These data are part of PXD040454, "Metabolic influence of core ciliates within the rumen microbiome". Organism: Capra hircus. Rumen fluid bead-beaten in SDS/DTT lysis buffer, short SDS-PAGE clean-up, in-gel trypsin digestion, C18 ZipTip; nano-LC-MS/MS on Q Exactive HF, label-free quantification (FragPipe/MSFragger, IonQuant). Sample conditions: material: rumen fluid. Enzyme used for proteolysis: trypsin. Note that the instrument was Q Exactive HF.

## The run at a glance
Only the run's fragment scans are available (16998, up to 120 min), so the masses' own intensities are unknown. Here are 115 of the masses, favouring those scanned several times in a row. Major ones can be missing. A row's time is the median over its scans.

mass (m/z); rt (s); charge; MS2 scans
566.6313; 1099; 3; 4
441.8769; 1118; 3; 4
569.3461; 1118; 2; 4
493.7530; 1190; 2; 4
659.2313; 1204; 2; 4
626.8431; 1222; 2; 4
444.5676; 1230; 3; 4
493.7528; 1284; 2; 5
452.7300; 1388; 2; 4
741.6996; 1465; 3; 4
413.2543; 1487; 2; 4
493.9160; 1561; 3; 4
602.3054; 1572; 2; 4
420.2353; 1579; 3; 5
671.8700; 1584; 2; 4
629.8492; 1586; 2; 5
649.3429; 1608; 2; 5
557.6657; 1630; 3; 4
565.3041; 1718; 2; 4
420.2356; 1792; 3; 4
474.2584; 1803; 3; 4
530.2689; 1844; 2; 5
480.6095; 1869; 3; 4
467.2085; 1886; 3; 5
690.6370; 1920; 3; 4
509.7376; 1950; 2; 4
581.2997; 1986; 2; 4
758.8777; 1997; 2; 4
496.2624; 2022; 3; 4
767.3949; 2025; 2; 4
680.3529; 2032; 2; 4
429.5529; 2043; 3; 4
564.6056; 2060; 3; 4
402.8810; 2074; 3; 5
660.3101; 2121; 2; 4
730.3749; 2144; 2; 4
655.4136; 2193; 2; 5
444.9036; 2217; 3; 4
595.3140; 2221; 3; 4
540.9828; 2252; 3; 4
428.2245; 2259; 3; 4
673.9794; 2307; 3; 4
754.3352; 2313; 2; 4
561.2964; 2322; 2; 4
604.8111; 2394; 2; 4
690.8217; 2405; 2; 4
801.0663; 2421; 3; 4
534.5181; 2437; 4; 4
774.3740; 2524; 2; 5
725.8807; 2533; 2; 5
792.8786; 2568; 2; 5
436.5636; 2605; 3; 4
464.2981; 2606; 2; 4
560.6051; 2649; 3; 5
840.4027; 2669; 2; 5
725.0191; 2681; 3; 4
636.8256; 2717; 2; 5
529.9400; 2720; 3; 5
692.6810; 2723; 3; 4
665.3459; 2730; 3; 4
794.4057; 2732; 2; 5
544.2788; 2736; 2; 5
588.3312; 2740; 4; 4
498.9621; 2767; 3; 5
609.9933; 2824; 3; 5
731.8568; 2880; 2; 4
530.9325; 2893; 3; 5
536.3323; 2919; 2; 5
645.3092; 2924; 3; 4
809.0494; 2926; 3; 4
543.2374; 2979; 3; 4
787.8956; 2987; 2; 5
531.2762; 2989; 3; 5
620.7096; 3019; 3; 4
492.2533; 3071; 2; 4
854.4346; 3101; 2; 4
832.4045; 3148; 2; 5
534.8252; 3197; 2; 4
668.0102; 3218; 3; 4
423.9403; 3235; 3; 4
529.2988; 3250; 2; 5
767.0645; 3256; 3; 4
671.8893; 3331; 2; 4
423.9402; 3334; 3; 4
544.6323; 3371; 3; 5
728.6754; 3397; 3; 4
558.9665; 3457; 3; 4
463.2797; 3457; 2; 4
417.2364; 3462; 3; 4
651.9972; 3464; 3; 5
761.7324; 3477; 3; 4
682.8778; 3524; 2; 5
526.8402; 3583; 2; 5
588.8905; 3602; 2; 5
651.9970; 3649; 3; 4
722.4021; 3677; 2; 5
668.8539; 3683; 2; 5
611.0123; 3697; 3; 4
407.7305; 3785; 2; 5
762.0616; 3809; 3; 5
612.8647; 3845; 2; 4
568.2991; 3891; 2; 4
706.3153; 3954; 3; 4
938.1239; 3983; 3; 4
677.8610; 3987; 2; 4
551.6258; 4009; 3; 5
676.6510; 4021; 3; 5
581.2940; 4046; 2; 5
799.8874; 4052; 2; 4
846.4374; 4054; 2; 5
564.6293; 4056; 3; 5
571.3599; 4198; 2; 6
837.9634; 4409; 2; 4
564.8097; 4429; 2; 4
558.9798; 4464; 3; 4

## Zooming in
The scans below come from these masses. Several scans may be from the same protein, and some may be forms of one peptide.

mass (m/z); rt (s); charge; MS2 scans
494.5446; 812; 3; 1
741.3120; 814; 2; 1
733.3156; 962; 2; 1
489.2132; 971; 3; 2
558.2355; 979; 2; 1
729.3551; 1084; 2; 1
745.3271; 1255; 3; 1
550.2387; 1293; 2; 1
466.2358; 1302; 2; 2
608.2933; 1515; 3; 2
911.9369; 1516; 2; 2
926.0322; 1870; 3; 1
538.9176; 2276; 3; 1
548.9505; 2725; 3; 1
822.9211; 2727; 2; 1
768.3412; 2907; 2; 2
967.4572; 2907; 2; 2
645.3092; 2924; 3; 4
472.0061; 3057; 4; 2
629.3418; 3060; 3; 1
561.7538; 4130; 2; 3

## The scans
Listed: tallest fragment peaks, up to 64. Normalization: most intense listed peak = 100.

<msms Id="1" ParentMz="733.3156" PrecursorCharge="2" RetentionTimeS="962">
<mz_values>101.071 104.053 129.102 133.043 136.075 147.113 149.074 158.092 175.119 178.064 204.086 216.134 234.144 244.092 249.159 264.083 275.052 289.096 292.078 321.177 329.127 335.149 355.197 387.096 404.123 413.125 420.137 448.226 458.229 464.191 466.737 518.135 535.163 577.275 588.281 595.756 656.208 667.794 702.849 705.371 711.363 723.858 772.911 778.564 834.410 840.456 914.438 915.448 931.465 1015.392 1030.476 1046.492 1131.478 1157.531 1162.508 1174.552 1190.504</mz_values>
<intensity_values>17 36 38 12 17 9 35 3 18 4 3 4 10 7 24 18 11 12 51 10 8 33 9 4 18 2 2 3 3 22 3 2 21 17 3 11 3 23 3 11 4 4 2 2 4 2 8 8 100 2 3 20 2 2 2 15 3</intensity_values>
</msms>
What each peak is: 175.119 -> y1 +R; 335.149 -> y2 +C(+57.02); 464.191 -> y3 +E; 577.275 -> y4 +I; 705.371 -> y5 +K; 834.410 -> y6 +E; 931.465 -> y7 +P; 1046.492 -> y8 +D; 1174.552 -> y9 +Q; 667.794 -> y10(2+) +C(+57.02); 292.078 -> b2 +MC(+57.02); 420.137 -> b3 +Q; 535.163 -> b4 +D; 1131.478 -> b9; 158.092 -> y1-17; 914.438 -> y7-17; 1157.531 -> y9-17; 518.135 -> b4-17; 264.083 -> a2; 244.092 -> QD internal; 289.096 -> C(+57.02)Q internal; 355.197 -> PEK internal; 404.123 -> C(+57.02)QD internal; 101.071 -> immonium Q; 104.053 -> immonium M; 133.043 -> immonium C(cam)
Leading candidate: MC(+57.02)QDPEKIEC(+57.02)R
Confidence: 99%
Runners-up: none in contention
Probable second peptide in the scan: YIC(+57.02)DHQDTLSSK/2 at m/z 733.83, with 147.113 -> y1; 234.144 -> y2; 321.177 -> y3; 915.448 -> y8; 1030.476 -> y9; 1190.504 -> y10

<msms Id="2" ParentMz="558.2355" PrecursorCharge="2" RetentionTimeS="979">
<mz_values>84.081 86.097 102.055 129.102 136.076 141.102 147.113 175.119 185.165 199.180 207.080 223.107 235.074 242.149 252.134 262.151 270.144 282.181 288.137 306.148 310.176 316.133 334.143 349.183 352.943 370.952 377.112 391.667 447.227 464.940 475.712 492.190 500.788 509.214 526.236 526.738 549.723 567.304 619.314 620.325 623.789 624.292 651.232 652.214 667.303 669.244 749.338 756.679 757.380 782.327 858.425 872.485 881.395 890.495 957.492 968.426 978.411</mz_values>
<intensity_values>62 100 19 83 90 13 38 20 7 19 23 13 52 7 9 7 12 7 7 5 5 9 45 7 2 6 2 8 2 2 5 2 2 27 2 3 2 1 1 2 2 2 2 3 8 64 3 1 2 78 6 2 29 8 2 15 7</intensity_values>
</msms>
What each peak is: 175.119 -> y1 +R; 262.151 -> y2 +S; 349.183 -> y3 +S; 509.214 -> y4 +C(+57.02); 669.244 -> y5 +C(+57.02); 782.327 -> y6 +L; 391.667 -> y6(2+); 881.395 -> y7 +V; 968.426 -> y8 +S; 235.074 -> b2 +M(+15.99)S; 334.143 -> b3 +V; 447.227 -> b4 +L; 492.190 -> y4-17; 651.232 -> y5-18; 652.214 -> y5-17; 475.712 -> y8-18(2+); 270.144 -> b3-64; 316.133 -> b3-18; 207.080 -> a2; 306.148 -> a3; 526.236 -> precursor-64(2+); 549.723 -> precursor-17(2+); 86.097 -> immonium L/I
Leading candidate: M(+15.99)SVLC(+57.02)C(+57.02)SSR
Confidence: 99%
Runners-up: none in contention
Probable second peptide in the scan: SSYSC(+57.02)EVTHEGSTVK/3 at m/z 557.58, with 147.113 -> y1; 620.325 -> y6; 757.380 -> y7; 858.425 -> y8; 957.492 -> y9

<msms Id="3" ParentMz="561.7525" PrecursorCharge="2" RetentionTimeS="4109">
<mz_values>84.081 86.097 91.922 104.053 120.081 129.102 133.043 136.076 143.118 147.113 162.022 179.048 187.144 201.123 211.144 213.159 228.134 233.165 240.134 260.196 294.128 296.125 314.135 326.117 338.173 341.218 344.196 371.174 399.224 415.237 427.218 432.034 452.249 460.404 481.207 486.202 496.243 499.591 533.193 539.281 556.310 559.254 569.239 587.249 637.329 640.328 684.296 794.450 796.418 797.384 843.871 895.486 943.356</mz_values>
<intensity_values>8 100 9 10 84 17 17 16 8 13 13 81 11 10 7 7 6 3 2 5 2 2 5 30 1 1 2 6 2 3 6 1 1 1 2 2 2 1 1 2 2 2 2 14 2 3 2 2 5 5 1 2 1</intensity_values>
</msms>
What each peak is: 179.048 -> y1 +C(+57.02); 326.117 -> y2 +F; 314.135 -> b3 +TPD; 427.218 -> b4 +I; 587.249 -> b5 +C(+57.02); 684.296 -> b6 +P; 797.384 -> b7 +L; 296.125 -> b3-18; 569.239 -> b5-18; 399.224 -> a4; 559.254 -> a5; 211.144 -> PL internal; 371.174 -> IC(+57.02)P internal; 486.202 -> PDIC(+57.02) internal; 86.097 -> immonium L/I; 120.081 -> immonium F; 133.043 -> immonium C(cam)
Leading candidate: TPDIC(+57.02)PLFC(+57.02)
Confidence: 99%
Runners-up: none in contention

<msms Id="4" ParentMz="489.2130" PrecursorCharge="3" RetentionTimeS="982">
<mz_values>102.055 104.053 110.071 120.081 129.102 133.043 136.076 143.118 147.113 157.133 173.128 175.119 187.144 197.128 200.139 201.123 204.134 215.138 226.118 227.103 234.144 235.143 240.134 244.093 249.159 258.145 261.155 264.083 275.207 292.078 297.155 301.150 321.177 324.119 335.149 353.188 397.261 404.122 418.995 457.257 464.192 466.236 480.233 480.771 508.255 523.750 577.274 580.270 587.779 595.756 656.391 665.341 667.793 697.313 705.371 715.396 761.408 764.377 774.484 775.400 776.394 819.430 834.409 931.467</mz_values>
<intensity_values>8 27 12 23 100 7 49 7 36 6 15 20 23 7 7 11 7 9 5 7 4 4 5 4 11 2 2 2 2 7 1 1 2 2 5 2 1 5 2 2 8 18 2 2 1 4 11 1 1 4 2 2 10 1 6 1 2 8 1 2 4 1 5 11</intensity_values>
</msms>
Same neutral mass as scan 1, in a different charge state and at about the same time. The peaks in common include scan 1's y1, y2, y3, y4, y5, y6, y7 and y10(2+).
What each peak is: 175.119 -> y1 +R; 335.149 -> y2 +C(+57.02); 464.192 -> y3 +E; 577.274 -> y4 +I; 705.371 -> y5 +K; 353.188 -> y5(2+); 834.409 -> y6 +E; 931.467 -> y7 +P; 466.236 -> y7(2+); 523.750 -> y8(2+) +D; 587.779 -> y9(2+) +Q; 667.793 -> y10(2+) +C(+57.02); 292.078 -> b2 +MC(+57.02); 264.083 -> a2; 404.122 -> C(+57.02)QD internal; 102.055 -> immonium E; 104.053 -> immonium M; 133.043 -> immonium C(cam)
Leading candidate: MC(+57.02)QDPEKIEC(+57.02)R
Confidence: 99%
Runners-up: none in contention

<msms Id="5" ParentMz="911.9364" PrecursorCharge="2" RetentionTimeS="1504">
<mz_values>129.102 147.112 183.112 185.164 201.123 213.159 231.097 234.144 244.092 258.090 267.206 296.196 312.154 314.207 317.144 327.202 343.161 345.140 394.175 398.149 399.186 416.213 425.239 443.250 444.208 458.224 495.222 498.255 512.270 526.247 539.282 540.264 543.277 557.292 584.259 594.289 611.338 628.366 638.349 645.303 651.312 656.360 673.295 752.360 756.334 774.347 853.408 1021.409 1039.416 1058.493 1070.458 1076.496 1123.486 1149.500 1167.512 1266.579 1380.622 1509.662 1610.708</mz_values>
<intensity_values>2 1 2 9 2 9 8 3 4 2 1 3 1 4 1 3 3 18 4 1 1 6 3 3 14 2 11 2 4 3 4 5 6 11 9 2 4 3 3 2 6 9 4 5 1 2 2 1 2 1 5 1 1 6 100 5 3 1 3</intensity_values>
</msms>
What each peak is: 147.112 -> y1 +K; 234.144 -> y2 +S; 394.175 -> y3 +C(+57.02); 495.222 -> y4 +T; 594.289 -> y5 +V; 651.312 -> y6 +G; 752.360 -> y7 +T; 853.408 -> y8 +T; 1070.458 -> y10 +C(+57.02)G; 1167.512 -> y11 +P; 584.259 -> y11(2+); 1266.579 -> y12 +V; 1380.622 -> y13 +N; 1509.662 -> y14 +E; 1610.708 -> y15 +T; 213.159 -> b2 +IV; 314.207 -> b3 +T; 443.250 -> b4 +E; 557.292 -> b5 +N; 656.360 -> b6 +V; 129.102 -> y1-18; 1149.500 -> y11-18; 296.196 -> b3-18; 425.239 -> b4-18; 539.282 -> b5-18; 540.264 -> b5-17; 638.349 -> b6-18; 185.164 -> a2; 628.366 -> a6; 183.112 -> VT-18 internal; 201.123 -> VT internal; 231.097 -> TE internal; 244.092 -> EN internal; 258.090 -> PC(+57.02) internal; 317.144 -> GTTG internal; 343.161 -> ENV internal; 345.140 -> TEN internal; 444.208 -> VTEN internal
Leading candidate: IVTENVPC(+57.02)GTTGVTC(+57.02)SK
Confidence: 99%
Runners-up: none in contention

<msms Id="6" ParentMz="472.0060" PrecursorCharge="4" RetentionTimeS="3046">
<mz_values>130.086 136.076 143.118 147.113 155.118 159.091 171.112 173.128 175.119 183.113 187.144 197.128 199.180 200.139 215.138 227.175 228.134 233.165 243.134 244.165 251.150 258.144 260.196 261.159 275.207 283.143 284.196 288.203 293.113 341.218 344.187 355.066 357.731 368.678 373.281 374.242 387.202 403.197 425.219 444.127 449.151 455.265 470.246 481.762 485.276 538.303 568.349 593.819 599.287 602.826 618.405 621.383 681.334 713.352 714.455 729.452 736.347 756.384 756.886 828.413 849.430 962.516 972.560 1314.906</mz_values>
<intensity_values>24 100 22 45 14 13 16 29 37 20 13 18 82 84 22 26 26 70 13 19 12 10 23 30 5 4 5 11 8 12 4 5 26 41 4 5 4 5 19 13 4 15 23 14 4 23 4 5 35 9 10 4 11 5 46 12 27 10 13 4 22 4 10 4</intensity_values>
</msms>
What each peak is: 175.119 -> y1 +R; 470.246 -> y4 +GTH; 599.287 -> y5 +E; 736.347 -> y6 +H; 368.678 -> y6(2+); 849.430 -> y7 +L; 425.219 -> y7(2+); 962.516 -> y8 +I; 481.762 -> y8(2+); 538.303 -> y9(2+) +L; 602.826 -> y10(2+) +E; 756.384 -> y13(2+) +GSY; 261.159 -> b2 +IF; 374.242 -> b3 +L; 593.819 -> y10-18(2+); 233.165 -> a2; 258.144 -> LGS internal; 136.076 -> immonium Y; 756.886 -> y13(2+) 13C
Leading candidate: IFLGSYELILHEGTHR
Confidence: 99%
Runners-up: none in contention

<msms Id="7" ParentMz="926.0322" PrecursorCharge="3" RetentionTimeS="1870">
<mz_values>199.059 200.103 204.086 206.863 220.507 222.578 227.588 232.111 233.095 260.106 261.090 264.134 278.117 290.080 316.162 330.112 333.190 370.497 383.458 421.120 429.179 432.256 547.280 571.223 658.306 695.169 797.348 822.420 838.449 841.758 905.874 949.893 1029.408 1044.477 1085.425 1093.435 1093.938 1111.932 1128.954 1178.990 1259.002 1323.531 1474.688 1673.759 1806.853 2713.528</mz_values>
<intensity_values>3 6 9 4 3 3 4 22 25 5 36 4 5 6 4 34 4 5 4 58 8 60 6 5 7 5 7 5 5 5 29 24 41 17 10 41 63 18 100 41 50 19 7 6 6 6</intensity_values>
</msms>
What each peak is: 333.190 -> y3 +GTR; 432.256 -> y4 +V; 547.280 -> y5 +D; 1044.477 -> y9; 658.306 -> y11(2+) +RD; 797.348 -> y13(2+) +YD; 905.874 -> y15(2+) +GC(+57.02); 1029.408 -> y17(2+) +C(+57.02)S; 1093.435 -> y18(2+) +Q; 1128.954 -> y19(2+) +A; 261.090 -> b2 +ME; 421.120 -> b3 +C(+57.02); 316.162 -> y3-17; 233.095 -> a2; 200.103 -> AQ internal; 232.111 -> C(+57.02)V-28 internal; 260.106 -> C(+57.02)V internal; 290.080 -> EC(+57.02) internal; 1093.938 -> y18(2+) 13C
Leading candidate: MEC(+57.02)VAQC(+57.02)SGC(+57.02)YDRDGNYYDVGTR
Confidence: 99%
Runners-up: none in contention

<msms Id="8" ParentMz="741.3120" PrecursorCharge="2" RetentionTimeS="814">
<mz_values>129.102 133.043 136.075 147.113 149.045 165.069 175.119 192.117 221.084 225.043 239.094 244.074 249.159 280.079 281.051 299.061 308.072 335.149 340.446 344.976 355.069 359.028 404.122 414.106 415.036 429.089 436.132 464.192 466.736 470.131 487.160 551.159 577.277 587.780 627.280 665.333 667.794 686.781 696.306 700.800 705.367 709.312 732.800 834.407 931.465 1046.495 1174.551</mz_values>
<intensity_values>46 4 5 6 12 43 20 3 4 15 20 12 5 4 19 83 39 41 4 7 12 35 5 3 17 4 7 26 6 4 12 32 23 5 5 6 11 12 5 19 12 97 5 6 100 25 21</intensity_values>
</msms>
Against scan 4, the neutral mass is about 15.99 Da heavier. Recurring here: that scan's y2, y3, y4, y5, y6, y7, y9(2+) and y10(2+). Shifted by that mass: scan 4's b2 to 308.072.
What each peak is: 175.119 -> y1 +R; 335.149 -> y2 +C(+57.02); 464.192 -> y3 +E; 577.277 -> y4 +I; 705.367 -> y5 +K; 834.407 -> y6 +E; 931.465 -> y7 +P; 1046.495 -> y8 +D; 1174.551 -> y9 +Q; 587.780 -> y9(2+); 667.794 -> y10(2+) +C(+57.02); 308.072 -> b2 +M(+15.99)C(+57.02); 436.132 -> b3 +Q; 551.159 -> b4 +D; 244.074 -> b2-64; 487.160 -> b4-64; 280.079 -> a2; 709.312 -> precursor-64(2+); 732.800 -> precursor-17(2+); 404.122 -> C(+57.02)QD internal; 133.043 -> immonium C(cam)
Leading candidate: M(+15.99)C(+57.02)QDPEKIEC(+57.02)R
Confidence: 99%
Runners-up: none in contention

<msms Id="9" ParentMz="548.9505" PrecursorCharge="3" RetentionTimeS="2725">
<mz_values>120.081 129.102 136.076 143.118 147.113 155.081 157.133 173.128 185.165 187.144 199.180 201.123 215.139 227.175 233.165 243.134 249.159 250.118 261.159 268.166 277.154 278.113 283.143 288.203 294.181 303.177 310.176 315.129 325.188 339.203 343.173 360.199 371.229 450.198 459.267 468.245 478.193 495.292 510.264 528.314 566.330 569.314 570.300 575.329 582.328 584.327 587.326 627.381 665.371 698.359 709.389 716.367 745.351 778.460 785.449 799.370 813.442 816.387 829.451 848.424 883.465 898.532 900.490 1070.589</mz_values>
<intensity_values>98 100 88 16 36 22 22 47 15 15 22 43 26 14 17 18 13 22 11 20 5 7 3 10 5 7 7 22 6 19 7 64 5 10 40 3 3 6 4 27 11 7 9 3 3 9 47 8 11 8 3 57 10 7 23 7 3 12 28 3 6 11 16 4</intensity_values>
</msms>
What each peak is: 303.177 -> y2 +QR; 360.199 -> y3 +G; 459.267 -> y4 +V; 587.326 -> y5 +Q; 716.367 -> y6 +E; 829.451 -> y7 +L; 900.490 -> y8 +A; 1070.589 -> y10 +GL; 584.327 -> y11(2+) +P; 315.129 -> b3 +AEN; 478.193 -> b4 +Y; 745.351 -> b7 +PGL; 816.387 -> b8 +A; 343.173 -> y3-17; 570.300 -> y5-17; 698.359 -> y6-18; 883.465 -> y8-17; 450.198 -> a4; 268.166 -> PGL internal; 339.203 -> PGLA internal; 136.076 -> immonium Y
Leading candidate: AENYPGLALEQVGQR
Confidence: 99%
Runners-up: none in contention

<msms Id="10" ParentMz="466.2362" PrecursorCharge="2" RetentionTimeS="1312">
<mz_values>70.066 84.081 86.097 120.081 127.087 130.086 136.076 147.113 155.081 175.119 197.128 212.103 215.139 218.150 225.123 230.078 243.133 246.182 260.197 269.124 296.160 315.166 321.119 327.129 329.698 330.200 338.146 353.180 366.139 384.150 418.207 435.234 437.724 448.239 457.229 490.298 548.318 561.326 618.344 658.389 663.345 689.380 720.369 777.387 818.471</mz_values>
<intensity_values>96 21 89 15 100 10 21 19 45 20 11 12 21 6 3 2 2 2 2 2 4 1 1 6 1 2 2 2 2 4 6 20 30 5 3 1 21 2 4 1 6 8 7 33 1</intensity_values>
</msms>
What each peak is: 175.119 -> y1 +R; 435.234 -> y3 +PY; 548.318 -> y4 +L; 663.345 -> y5 +D; 720.369 -> y6 +G; 777.387 -> y7 +G; 437.724 -> y8(2+) +P; 155.081 -> b2 +GP; 212.103 -> b3 +G; 269.124 -> b4 +G; 384.150 -> b5 +D; 418.207 -> y3-17; 366.139 -> b5-18; 127.087 -> a2; 457.229 -> precursor-18(2+); 230.078 -> GGD internal; 327.129 -> PGGD internal; 70.066 -> immonium P; 86.097 -> immonium L/I; 136.076 -> immonium Y
Leading candidate: GPGGDLPYR
Confidence: 99%
Runners-up: none in contention

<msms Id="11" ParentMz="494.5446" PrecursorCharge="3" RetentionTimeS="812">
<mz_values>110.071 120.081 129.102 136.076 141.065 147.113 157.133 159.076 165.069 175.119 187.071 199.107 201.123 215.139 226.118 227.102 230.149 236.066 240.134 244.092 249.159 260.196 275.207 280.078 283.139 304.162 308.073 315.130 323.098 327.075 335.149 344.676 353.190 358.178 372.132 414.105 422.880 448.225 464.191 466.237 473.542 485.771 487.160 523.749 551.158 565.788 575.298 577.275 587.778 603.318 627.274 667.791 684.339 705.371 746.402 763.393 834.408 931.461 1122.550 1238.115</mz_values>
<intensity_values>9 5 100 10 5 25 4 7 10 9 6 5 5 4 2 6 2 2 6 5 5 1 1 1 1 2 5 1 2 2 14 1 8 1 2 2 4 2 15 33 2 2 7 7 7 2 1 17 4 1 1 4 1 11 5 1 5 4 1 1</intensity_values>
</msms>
Same neutral mass as scan 8, in a different charge state and at about the same time. Shared peaks include that scan's y2, y3, y4, y5, y6, y7, y9(2+) and y10(2+).
What each peak is: 175.119 -> y1 +R; 335.149 -> y2 +C(+57.02); 464.191 -> y3 +E; 577.275 -> y4 +I; 705.371 -> y5 +K; 353.190 -> y5(2+); 834.408 -> y6 +E; 931.461 -> y7 +P; 466.237 -> y7(2+); 523.749 -> y8(2+) +D; 587.778 -> y9(2+) +Q; 667.791 -> y10(2+) +C(+57.02); 308.073 -> b2 +M(+15.99)C(+57.02); 551.158 -> b4 +QD; 344.676 -> y5-17(2+); 372.132 -> b3-64; 487.160 -> b4-64; 280.078 -> a2
Leading candidate: M(+15.99)C(+57.02)QDPEKIEC(+57.02)R
Confidence: 99%
Runners-up: none in contention

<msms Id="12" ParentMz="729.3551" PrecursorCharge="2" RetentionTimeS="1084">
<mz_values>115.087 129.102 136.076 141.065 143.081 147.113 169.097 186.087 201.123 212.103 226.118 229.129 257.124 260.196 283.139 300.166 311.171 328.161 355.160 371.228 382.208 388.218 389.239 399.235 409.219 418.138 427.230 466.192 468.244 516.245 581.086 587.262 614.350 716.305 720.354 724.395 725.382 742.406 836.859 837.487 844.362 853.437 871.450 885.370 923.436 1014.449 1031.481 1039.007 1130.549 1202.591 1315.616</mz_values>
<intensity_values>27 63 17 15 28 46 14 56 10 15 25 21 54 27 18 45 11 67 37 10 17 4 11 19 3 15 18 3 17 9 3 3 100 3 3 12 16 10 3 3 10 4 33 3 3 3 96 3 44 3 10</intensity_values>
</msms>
What each peak is: 147.113 -> y1 +K; 260.196 -> y2 +I; 389.239 -> y3 +E; 614.350 -> y5 +PQ; 742.406 -> y6 +Q; 871.450 -> y7 +E; 1031.481 -> y8 +C(+57.02); 516.245 -> y8(2+); 1130.549 -> y9 +V; 143.081 -> b2 +AA; 257.124 -> b4 +GG; 328.161 -> b5 +A; 427.230 -> b6 +V; 587.262 -> b7 +C(+57.02); 716.305 -> b8 +E; 844.362 -> b9 +Q; 129.102 -> y1-18; 371.228 -> y3-18; 724.395 -> y6-18; 725.382 -> y6-17; 853.437 -> y7-18; 1014.449 -> y8-17; 409.219 -> b6-18; 115.087 -> a2; 229.129 -> a4; 300.166 -> a5; 399.235 -> a6; 720.354 -> precursor-18(2+); 186.087 -> AGG internal; 226.118 -> QP internal; 355.160 -> EQP internal; 418.138 -> C(+57.02)EQ internal; 468.244 -> PQEI internal
Leading candidate: AAGGAVC(+57.02)EQPQEIK
Confidence: 99%
Runners-up: none in contention

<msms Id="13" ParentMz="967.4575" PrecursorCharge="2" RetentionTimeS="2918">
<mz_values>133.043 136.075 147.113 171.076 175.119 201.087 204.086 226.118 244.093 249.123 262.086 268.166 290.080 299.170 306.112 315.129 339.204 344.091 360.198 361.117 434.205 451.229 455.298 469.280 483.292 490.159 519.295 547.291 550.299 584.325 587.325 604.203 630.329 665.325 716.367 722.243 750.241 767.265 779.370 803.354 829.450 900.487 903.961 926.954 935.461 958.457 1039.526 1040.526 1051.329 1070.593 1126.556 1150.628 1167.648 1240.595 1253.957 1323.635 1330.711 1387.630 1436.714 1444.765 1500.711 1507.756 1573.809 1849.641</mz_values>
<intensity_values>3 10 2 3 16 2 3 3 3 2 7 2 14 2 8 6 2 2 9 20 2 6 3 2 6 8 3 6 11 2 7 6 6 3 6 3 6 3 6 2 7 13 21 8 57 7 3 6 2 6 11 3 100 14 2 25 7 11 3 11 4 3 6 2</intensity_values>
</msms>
Compared with scan 9, the neutral mass is about 289.07 Da heavier. Recurring here: scan 9's y3, y5, y6, y7, y8, y10 and y11(2+). Shifted by that mass: that scan's b3 to 604.203 (b5 here), b4 to 767.265 (b6 here).
What each peak is: 175.119 -> y1 +R; 360.198 -> y3 +GQ; 587.325 -> y5 +QV; 716.367 -> y6 +E; 829.450 -> y7 +L; 900.487 -> y8 +A; 1070.593 -> y10 +GL; 1167.648 -> y11 +P; 584.325 -> y11(2+); 1330.711 -> y12 +Y; 1444.765 -> y13 +N; 1573.809 -> y14 +E; 290.080 -> b2 +C(+57.02)E; 361.117 -> b3 +A; 490.159 -> b4 +E; 604.203 -> b5 +N; 767.265 -> b6 +Y; 1150.628 -> y11-17; 750.241 -> b6-17; 133.043 -> a1; 262.086 -> a2; 958.457 -> precursor-18(2+); 201.087 -> EA internal; 244.093 -> EN internal; 268.166 -> PGL internal; 315.129 -> AEN internal; 339.204 -> PGLA internal; 136.075 -> immonium Y
Leading candidate: C(+57.02)EAENYPGLALEQVGQR
Confidence: 99%
Runners-up: none in contention

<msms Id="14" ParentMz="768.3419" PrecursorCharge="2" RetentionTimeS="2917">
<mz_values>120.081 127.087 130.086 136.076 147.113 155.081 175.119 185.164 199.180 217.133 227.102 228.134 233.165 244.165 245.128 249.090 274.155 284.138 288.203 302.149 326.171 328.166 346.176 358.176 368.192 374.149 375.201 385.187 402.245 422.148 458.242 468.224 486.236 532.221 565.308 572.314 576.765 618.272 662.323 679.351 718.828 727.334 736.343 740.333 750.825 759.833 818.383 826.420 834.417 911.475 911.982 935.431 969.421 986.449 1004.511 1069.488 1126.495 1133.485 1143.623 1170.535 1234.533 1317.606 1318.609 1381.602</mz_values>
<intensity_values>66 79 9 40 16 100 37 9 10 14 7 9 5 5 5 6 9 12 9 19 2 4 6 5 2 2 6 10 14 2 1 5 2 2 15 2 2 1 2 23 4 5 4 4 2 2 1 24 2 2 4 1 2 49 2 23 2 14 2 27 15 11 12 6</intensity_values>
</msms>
What each peak is: 175.119 -> y1 +R; 288.203 -> y2 +I; 402.245 -> y3 +N; 565.308 -> y4 +Y; 679.351 -> y5 +N; 826.420 -> y6 +F; 986.449 -> y7 +C(+57.02); 1133.485 -> y8 +M(+15.99); 1234.533 -> y9 +T; 1381.602 -> y10 +F; 155.081 -> b2 +GP; 302.149 -> b3 +F; 662.323 -> y5-17; 969.421 -> y7-17; 1069.488 -> y8-64; 1170.535 -> y9-64; 1317.606 -> y10-64; 284.138 -> b3-18; 385.187 -> b4-18; 486.236 -> b5-64; 532.221 -> b5-18; 127.087 -> a2; 274.155 -> a3; 736.343 -> precursor-64(2+); 759.833 -> precursor-17(2+); 217.133 -> PF-28 internal; 228.134 -> NI internal; 245.128 -> PF internal; 249.090 -> TM(+15.99) internal; 328.166 -> PFT-18 internal; 346.176 -> PFT internal; 422.148 -> C(+57.02)FN internal; 120.081 -> immonium F; 136.076 -> immonium Y; 1318.609 -> y10-64 13C
Leading candidate: GPFTM(+15.99)C(+57.02)FNYNIR
Confidence: 99%
Runners-up: none in contention

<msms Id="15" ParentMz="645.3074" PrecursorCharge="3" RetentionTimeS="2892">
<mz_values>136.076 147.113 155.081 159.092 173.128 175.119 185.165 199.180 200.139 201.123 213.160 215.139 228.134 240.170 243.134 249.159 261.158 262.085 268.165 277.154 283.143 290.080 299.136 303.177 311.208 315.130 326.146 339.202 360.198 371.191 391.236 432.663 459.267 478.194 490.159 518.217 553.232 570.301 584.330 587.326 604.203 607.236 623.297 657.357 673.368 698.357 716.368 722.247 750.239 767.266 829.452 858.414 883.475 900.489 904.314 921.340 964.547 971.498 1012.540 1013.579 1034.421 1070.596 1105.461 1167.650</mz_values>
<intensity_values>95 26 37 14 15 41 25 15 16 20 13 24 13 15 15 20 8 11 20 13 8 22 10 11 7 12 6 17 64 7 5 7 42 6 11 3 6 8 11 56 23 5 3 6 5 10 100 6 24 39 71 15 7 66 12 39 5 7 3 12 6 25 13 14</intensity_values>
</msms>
The same neutral mass as scan 13, in a different charge state and at about the same time. Recurring here: that scan's y3, y5, y6, y7, y8, y10, y11 and y11(2+).
What each peak is: 175.119 -> y1 +R; 303.177 -> y2 +Q; 360.198 -> y3 +G; 459.267 -> y4 +V; 587.326 -> y5 +Q; 716.368 -> y6 +E; 829.452 -> y7 +L; 900.489 -> y8 +A; 1013.579 -> y9 +L; 1070.596 -> y10 +G; 1167.650 -> y11 +P; 584.330 -> y11(2+); 290.080 -> b2 +C(+57.02)E; 490.159 -> b4 +AE; 604.203 -> b5 +N; 767.266 -> b6 +Y; 921.340 -> b8 +PG; 1034.421 -> b9 +L; 1105.461 -> b10 +A; 570.301 -> y5-17; 698.357 -> y6-18; 750.239 -> b6-17; 904.314 -> b8-17; 262.085 -> a2; 155.081 -> PG internal; 200.139 -> QV-28 internal; 215.139 -> LE-28 internal; 228.134 -> QV internal; 243.134 -> LE internal; 268.165 -> PGL internal; 315.130 -> AEN internal; 339.202 -> PGLA internal; 371.191 -> LEQ internal; 478.194 -> AENY internal; 136.076 -> immonium Y
Leading candidate: C(+57.02)EAENYPGLALEQVGQR
Confidence: 99%
Runners-up: none in contention

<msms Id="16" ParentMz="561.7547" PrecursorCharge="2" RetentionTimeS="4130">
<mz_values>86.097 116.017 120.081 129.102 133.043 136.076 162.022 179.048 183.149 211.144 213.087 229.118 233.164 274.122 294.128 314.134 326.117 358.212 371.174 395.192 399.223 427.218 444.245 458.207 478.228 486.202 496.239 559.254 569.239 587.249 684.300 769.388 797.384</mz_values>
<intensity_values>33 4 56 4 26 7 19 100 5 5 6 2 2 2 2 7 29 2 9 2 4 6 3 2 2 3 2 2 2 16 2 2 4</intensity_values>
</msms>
Same precursor as scan 3 and at about the same time. The peaks in common include that scan's b3, b4, b5, b6, b7, y1 and y2.
What each peak is: 179.048 -> y1 +C(+57.02); 326.117 -> y2 +F; 314.134 -> b3 +TPD; 427.218 -> b4 +I; 587.249 -> b5 +C(+57.02); 684.300 -> b6 +P; 797.384 -> b7 +L; 569.239 -> b5-18; 399.223 -> a4; 559.254 -> a5; 769.388 -> a7; 183.149 -> PL-28 internal; 211.144 -> PL internal; 213.087 -> PD internal; 229.118 -> DI internal; 274.122 -> IC(+57.02) internal; 358.212 -> PLF internal; 371.174 -> IC(+57.02)P internal; 486.202 -> PDIC(+57.02) internal; 86.097 -> immonium L/I; 120.081 -> immonium F; 133.043 -> immonium C(cam)
Leading candidate: TPDIC(+57.02)PLFC(+57.02)
Confidence: 99%
Runners-up: none in contention

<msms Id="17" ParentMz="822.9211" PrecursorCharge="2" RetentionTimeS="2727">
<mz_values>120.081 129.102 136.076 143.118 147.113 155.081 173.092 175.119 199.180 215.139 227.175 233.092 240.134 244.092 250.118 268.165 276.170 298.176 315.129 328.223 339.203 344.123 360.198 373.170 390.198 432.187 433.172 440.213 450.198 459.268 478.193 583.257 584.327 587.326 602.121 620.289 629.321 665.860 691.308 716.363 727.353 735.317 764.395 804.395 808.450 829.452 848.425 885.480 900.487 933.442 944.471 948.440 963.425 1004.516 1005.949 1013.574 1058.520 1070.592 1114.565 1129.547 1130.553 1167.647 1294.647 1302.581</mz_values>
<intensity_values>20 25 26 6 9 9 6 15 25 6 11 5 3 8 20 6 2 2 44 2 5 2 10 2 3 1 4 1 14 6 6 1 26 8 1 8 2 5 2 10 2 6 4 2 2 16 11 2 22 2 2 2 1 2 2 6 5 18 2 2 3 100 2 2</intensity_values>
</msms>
The same neutral mass as scan 9, at another charge and at about the same time. Recurring here: that scan's y3, y4, y5, y6, y7, y8, y10 and y11(2+).
What each peak is: 175.119 -> y1 +R; 360.198 -> y3 +GQ; 459.268 -> y4 +V; 587.326 -> y5 +Q; 716.363 -> y6 +E; 829.452 -> y7 +L; 900.487 -> y8 +A; 1013.574 -> y9 +L; 1070.592 -> y10 +G; 1167.647 -> y11 +P; 584.327 -> y11(2+); 665.860 -> y12(2+) +Y; 315.129 -> b3 +AEN; 478.193 -> b4 +Y; 1058.520 -> b10; 173.092 -> a2; 450.198 -> a4; 155.081 -> PG internal; 244.092 -> EN internal; 268.165 -> PGL internal; 339.203 -> PGLA internal; 432.187 -> NYPG internal; 136.076 -> immonium Y
Leading candidate: AENYPGLALEQVGQR
Confidence: 99%
Runners-up: none in contention

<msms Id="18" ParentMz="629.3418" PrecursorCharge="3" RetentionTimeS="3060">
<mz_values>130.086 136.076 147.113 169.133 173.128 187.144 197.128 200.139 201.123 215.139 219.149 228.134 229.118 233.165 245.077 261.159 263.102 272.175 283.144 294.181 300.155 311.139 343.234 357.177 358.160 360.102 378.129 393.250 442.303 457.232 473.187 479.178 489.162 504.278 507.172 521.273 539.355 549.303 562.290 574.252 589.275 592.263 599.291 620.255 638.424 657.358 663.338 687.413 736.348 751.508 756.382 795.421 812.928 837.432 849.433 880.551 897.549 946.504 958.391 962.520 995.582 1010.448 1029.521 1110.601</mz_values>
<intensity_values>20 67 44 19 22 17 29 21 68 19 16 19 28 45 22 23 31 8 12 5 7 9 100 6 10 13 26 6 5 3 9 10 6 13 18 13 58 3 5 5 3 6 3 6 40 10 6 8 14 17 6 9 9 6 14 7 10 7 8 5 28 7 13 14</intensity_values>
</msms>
What each peak is: 599.291 -> y5; 736.348 -> y6 +H; 849.433 -> y7 +L; 962.520 -> y8 +I; 756.382 -> y13(2+); 812.928 -> y14(2+) +L; 261.159 -> b2 +IF; 233.165 -> a2; 136.076 -> immonium Y
Leading candidate: IFLGSYELILHEGTHR via the M+1 peak
Confidence: 75%
Runners-up: none in contention

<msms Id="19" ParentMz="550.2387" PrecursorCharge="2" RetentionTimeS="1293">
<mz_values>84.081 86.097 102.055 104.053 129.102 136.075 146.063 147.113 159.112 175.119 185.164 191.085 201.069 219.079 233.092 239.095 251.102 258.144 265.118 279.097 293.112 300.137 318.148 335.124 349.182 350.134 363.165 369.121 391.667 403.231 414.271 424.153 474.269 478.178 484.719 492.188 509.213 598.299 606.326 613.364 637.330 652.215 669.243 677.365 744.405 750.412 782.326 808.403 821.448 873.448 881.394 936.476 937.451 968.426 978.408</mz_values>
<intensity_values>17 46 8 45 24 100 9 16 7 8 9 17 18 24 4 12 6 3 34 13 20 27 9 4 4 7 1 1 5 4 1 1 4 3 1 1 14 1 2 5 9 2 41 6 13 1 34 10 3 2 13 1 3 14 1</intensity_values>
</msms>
Against scan 2, this peptide measures about 15.99 Da lighter. Recurring here: that scan's y1, y3, y4, y5, y6, y6(2+), y7 and y8. Shifted by that mass: that scan's b2 to 219.079, b3 to 318.148.
What each peak is: 175.119 -> y1 +R; 349.182 -> y3 +SS; 509.213 -> y4 +C(+57.02); 669.243 -> y5 +C(+57.02); 335.124 -> y5(2+); 782.326 -> y6 +L; 391.667 -> y6(2+); 881.394 -> y7 +V; 968.426 -> y8 +S; 484.719 -> y8(2+); 219.079 -> b2 +MS; 318.148 -> b3 +V; 492.188 -> y4-17; 652.215 -> y5-17; 201.069 -> b2-18; 300.137 -> b3-18; 191.085 -> a2; 86.097 -> immonium L/I; 104.053 -> immonium M
Leading candidate: MSVLC(+57.02)C(+57.02)SSR
Confidence: 99%
Runners-up: none in contention

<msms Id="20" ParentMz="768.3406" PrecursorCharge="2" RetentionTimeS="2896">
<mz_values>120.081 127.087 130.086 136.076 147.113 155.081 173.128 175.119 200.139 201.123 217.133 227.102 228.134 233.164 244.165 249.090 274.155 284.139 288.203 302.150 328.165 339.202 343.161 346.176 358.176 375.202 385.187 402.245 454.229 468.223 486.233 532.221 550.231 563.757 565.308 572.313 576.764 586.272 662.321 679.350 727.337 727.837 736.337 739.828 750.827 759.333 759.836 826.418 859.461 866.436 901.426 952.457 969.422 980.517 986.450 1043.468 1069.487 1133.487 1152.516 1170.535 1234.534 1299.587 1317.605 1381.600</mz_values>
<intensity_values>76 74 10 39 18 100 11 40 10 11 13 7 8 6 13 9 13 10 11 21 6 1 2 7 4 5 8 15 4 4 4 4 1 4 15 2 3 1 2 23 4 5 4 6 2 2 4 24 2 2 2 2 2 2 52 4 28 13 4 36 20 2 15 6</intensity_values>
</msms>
Same precursor as scan 14 and at about the same time. Shared peaks include that scan's y3, y4, y5, y6, y7, y8, y9 and y10.
What each peak is: 175.119 -> y1 +R; 288.203 -> y2 +I; 402.245 -> y3 +N; 565.308 -> y4 +Y; 679.350 -> y5 +N; 826.418 -> y6 +F; 986.450 -> y7 +C(+57.02); 1133.487 -> y8 +M(+15.99); 1234.534 -> y9 +T; 1381.600 -> y10 +F; 739.828 -> y11(2+) +P; 155.081 -> b2 +GP; 302.150 -> b3 +F; 550.231 -> b5 +TM(+15.99); 662.321 -> y5-17; 969.422 -> y7-17; 1069.487 -> y8-64; 1170.535 -> y9-64; 1317.605 -> y10-64; 284.139 -> b3-18; 385.187 -> b4-18; 486.233 -> b5-64; 532.221 -> b5-18; 127.087 -> a2; 274.155 -> a3; 736.337 -> precursor-64(2+); 759.333 -> precursor-18(2+); 200.139 -> NI-28 internal; 228.134 -> NI internal; 249.090 -> TM(+15.99) internal; 328.165 -> PFT-18 internal; 346.176 -> PFT internal; 120.081 -> immonium F; 136.076 -> immonium Y
Leading candidate: GPFTM(+15.99)C(+57.02)FNYNIR
Confidence: 99%
Runners-up: none in contention

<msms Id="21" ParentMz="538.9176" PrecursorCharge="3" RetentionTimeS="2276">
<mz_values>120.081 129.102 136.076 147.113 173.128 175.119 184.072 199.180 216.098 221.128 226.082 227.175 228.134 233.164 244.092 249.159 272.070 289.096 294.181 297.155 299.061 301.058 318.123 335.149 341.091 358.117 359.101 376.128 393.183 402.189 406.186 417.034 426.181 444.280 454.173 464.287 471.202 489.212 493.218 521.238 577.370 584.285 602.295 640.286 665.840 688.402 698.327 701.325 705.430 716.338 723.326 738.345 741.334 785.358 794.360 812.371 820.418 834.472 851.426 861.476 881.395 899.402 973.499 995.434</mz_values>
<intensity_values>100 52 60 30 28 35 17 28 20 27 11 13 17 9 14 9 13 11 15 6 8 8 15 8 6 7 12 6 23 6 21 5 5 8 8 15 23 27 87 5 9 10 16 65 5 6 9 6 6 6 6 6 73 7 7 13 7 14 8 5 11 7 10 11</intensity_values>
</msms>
What each peak is: 175.119 -> y1 +R; 335.149 -> y2 +C(+57.02); 406.186 -> y3 +A; 493.218 -> y4 +S; 640.286 -> y5 +F; 741.334 -> y6 +T; 812.371 -> y7 +A; 899.402 -> y8 +S; 289.096 -> b2 +QC(+57.02); 376.128 -> b3 +S; 489.212 -> b4 +I; 602.295 -> b5 +I; 716.338 -> b6 +N; 318.123 -> y2-17; 723.326 -> y6-18; 794.360 -> y7-18; 881.395 -> y8-18; 995.434 -> y9-18; 272.070 -> b2-17; 358.117 -> b3-18; 359.101 -> b3-17; 471.202 -> b4-18; 584.285 -> b5-18; 698.327 -> b6-18; 785.358 -> b7-18; 199.180 -> II-28 internal; 227.175 -> II internal; 228.134 -> IN internal; 120.081 -> immonium F
Leading candidate: QC(+57.02)SIINSATFSAC(+57.02)R
Confidence: 99%
Runners-up: none in contention

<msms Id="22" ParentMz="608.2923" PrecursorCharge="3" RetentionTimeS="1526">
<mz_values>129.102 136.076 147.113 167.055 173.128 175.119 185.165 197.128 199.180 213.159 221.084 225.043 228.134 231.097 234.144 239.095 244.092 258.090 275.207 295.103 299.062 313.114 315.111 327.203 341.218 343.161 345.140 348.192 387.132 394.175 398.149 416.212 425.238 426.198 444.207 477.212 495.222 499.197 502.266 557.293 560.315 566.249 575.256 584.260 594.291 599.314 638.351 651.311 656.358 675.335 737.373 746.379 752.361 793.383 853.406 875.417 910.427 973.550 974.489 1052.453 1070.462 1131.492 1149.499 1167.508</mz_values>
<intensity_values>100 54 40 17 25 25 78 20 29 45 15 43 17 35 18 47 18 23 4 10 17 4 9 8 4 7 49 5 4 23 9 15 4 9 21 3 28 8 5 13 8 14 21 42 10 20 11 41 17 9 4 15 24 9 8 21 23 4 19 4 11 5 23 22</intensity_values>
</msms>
The same neutral mass as scan 5, at another charge and at about the same time. Shared peaks include that scan's y4, y5, y6, y7, y8, y10, y11 and y11(2+).
What each peak is: 147.113 -> y1 +K; 234.144 -> y2 +S; 394.175 -> y3 +C(+57.02); 495.222 -> y4 +T; 594.291 -> y5 +V; 651.311 -> y6 +G; 752.361 -> y7 +T; 853.406 -> y8 +T; 910.427 -> y9 +G; 1070.462 -> y10 +C(+57.02); 1167.508 -> y11 +P; 584.260 -> y11(2+); 213.159 -> b2 +IV; 557.293 -> b5 +TEN; 656.358 -> b6 +V; 129.102 -> y1-18; 477.212 -> y4-18; 1052.453 -> y10-18; 1149.499 -> y11-18; 575.256 -> y11-18(2+); 425.238 -> b4-18; 638.351 -> b6-18; 185.165 -> a2; 315.111 -> PC(+57.02)G internal; 343.161 -> ENV internal; 345.140 -> TEN internal; 444.207 -> VTEN internal
Leading candidate: IVTENVPC(+57.02)GTTGVTC(+57.02)SK
Confidence: 99%
Runners-up: none in contention

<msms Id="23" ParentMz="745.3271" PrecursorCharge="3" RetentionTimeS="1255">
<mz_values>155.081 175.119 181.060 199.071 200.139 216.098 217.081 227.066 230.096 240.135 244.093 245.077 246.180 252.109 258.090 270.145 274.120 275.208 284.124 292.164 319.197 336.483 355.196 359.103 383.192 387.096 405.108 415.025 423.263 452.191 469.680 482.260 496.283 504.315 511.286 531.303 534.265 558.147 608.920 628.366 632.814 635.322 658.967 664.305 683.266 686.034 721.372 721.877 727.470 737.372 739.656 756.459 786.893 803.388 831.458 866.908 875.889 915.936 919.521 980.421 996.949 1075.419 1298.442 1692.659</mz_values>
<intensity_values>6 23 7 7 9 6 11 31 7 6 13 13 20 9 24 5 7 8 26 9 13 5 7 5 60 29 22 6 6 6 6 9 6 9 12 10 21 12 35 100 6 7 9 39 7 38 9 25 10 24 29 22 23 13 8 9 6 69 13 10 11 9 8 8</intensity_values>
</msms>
What each peak is: 246.180 -> y2 +VK; 628.366 -> y6; 756.459 -> y7 +K; 919.521 -> y8 +Y; 721.372 -> y13(2+); 786.893 -> y14(2+) +M; 866.908 -> y15(2+) +C(+57.02); 245.077 -> b2 +ED; 405.108 -> b3 +C(+57.02); 227.066 -> b2-18; 387.096 -> b3-18; 217.081 -> a2; 739.656 -> precursor-17(3+); 284.124 -> PGE internal; 383.192 -> PGEV internal; 452.191 -> HNEA internal; 482.260 -> PGEVV internal
Leading candidate: EDC(+57.02)PC(+57.02)MHNEAAYKPGEVVK
Confidence: 99%
Runners-up: none in contention

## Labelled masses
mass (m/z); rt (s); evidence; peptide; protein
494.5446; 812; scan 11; M(+15.99)C(+57.02)QDPEKIEC(+57.02)R; Mucin 5B, oligomeric mucus/gel-forming (A0A8C2PP52)
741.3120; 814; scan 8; M(+15.99)C(+57.02)QDPEKIEC(+57.02)R; Mucin 5B, oligomeric mucus/gel-forming (A0A8C2PP52)
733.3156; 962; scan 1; MC(+57.02)QDPEKIEC(+57.02)R; Mucin 5B, oligomeric mucus/gel-forming (A0A8C2PP52)
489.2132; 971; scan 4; MC(+57.02)QDPEKIEC(+57.02)R; Mucin 5B, oligomeric mucus/gel-forming (A0A8C2PP52)
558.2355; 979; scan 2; M(+15.99)SVLC(+57.02)C(+57.02)SSR; Mucin 5B, oligomeric mucus/gel-forming (A0A8C2PP52)
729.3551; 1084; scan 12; AAGGAVC(+57.02)EQPQEIK; Mucin 5B, oligomeric mucus/gel-forming (A0A8C2PP52)
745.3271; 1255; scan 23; EDC(+57.02)PC(+57.02)MHNEAAYKPGEVVK; Mucin 5B, oligomeric mucus/gel-forming (A0A8C2PP52)
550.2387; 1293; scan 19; MSVLC(+57.02)C(+57.02)SSR; Mucin 5B, oligomeric mucus/gel-forming (A0A8C2PP52)
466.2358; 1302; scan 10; GPGGDLPYR; Mucin 5B, oligomeric mucus/gel-forming (A0A8C2PP52)
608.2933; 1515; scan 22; IVTENVPC(+57.02)GTTGVTC(+57.02)SK; Mucin 5B, oligomeric mucus/gel-forming (A0A8C2PP52)
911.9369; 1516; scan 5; IVTENVPC(+57.02)GTTGVTC(+57.02)SK; Mucin 5B, oligomeric mucus/gel-forming (A0A8C2PP52)
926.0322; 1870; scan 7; MEC(+57.02)VAQC(+57.02)SGC(+57.02)YDRDGNYYDVGTR; Mucin 5B, oligomeric mucus/gel-forming (A0A8C2PP52)
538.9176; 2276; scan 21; QC(+57.02)SIINSATFSAC(+57.02)R; Mucin 5B, oligomeric mucus/gel-forming (A0A8C2PP52)
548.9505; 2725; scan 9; AENYPGLALEQVGQR; Mucin 5B, oligomeric mucus/gel-forming (A0A8C2PP52)
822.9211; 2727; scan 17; AENYPGLALEQVGQR; Mucin 5B, oligomeric mucus/gel-forming (A0A8C2PP52)
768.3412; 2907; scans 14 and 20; GPFTM(+15.99)C(+57.02)FNYNIR; Mucin 5B, oligomeric mucus/gel-forming (A0A8C2PP52)
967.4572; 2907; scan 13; C(+57.02)EAENYPGLALEQVGQR; Mucin 5B, oligomeric mucus/gel-forming (A0A8C2PP52)
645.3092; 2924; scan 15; C(+57.02)EAENYPGLALEQVGQR; Mucin 5B, oligomeric mucus/gel-forming (A0A8C2PP52)
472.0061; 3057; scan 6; IFLGSYELILHEGTHR; Mucin 5B, oligomeric mucus/gel-forming (A0A8C2PP52)
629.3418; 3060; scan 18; IFLGSYELILHEGTHR via the M+1 peak (uncertain); Mucin 5B, oligomeric mucus/gel-forming (A0A8C2PP52), if the peptide is right
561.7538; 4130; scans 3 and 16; TPDIC(+57.02)PLFC(+57.02); Mucin 5B, oligomeric mucus/gel-forming (A0A8C2PP52)

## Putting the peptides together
- Scans 1, 2, 3, 4, 5, 6, 7, 8, 9, 10, 11, 12, 13, 14, 15, 16, 17, 19, 20, 21, 22 and 23: 13 peptides of Mucin 5B, oligomeric mucus/gel-forming (A0A8C2PP52). These scans cover residues 767-785, 852-868, 872-887, 892-900, 1000-1013, 1063-1071, 1128-1150, 1381-1389, 1472-1502, 1743-1753 and 1786-1797 of its 3085 residues. Scan 18 may belong here too.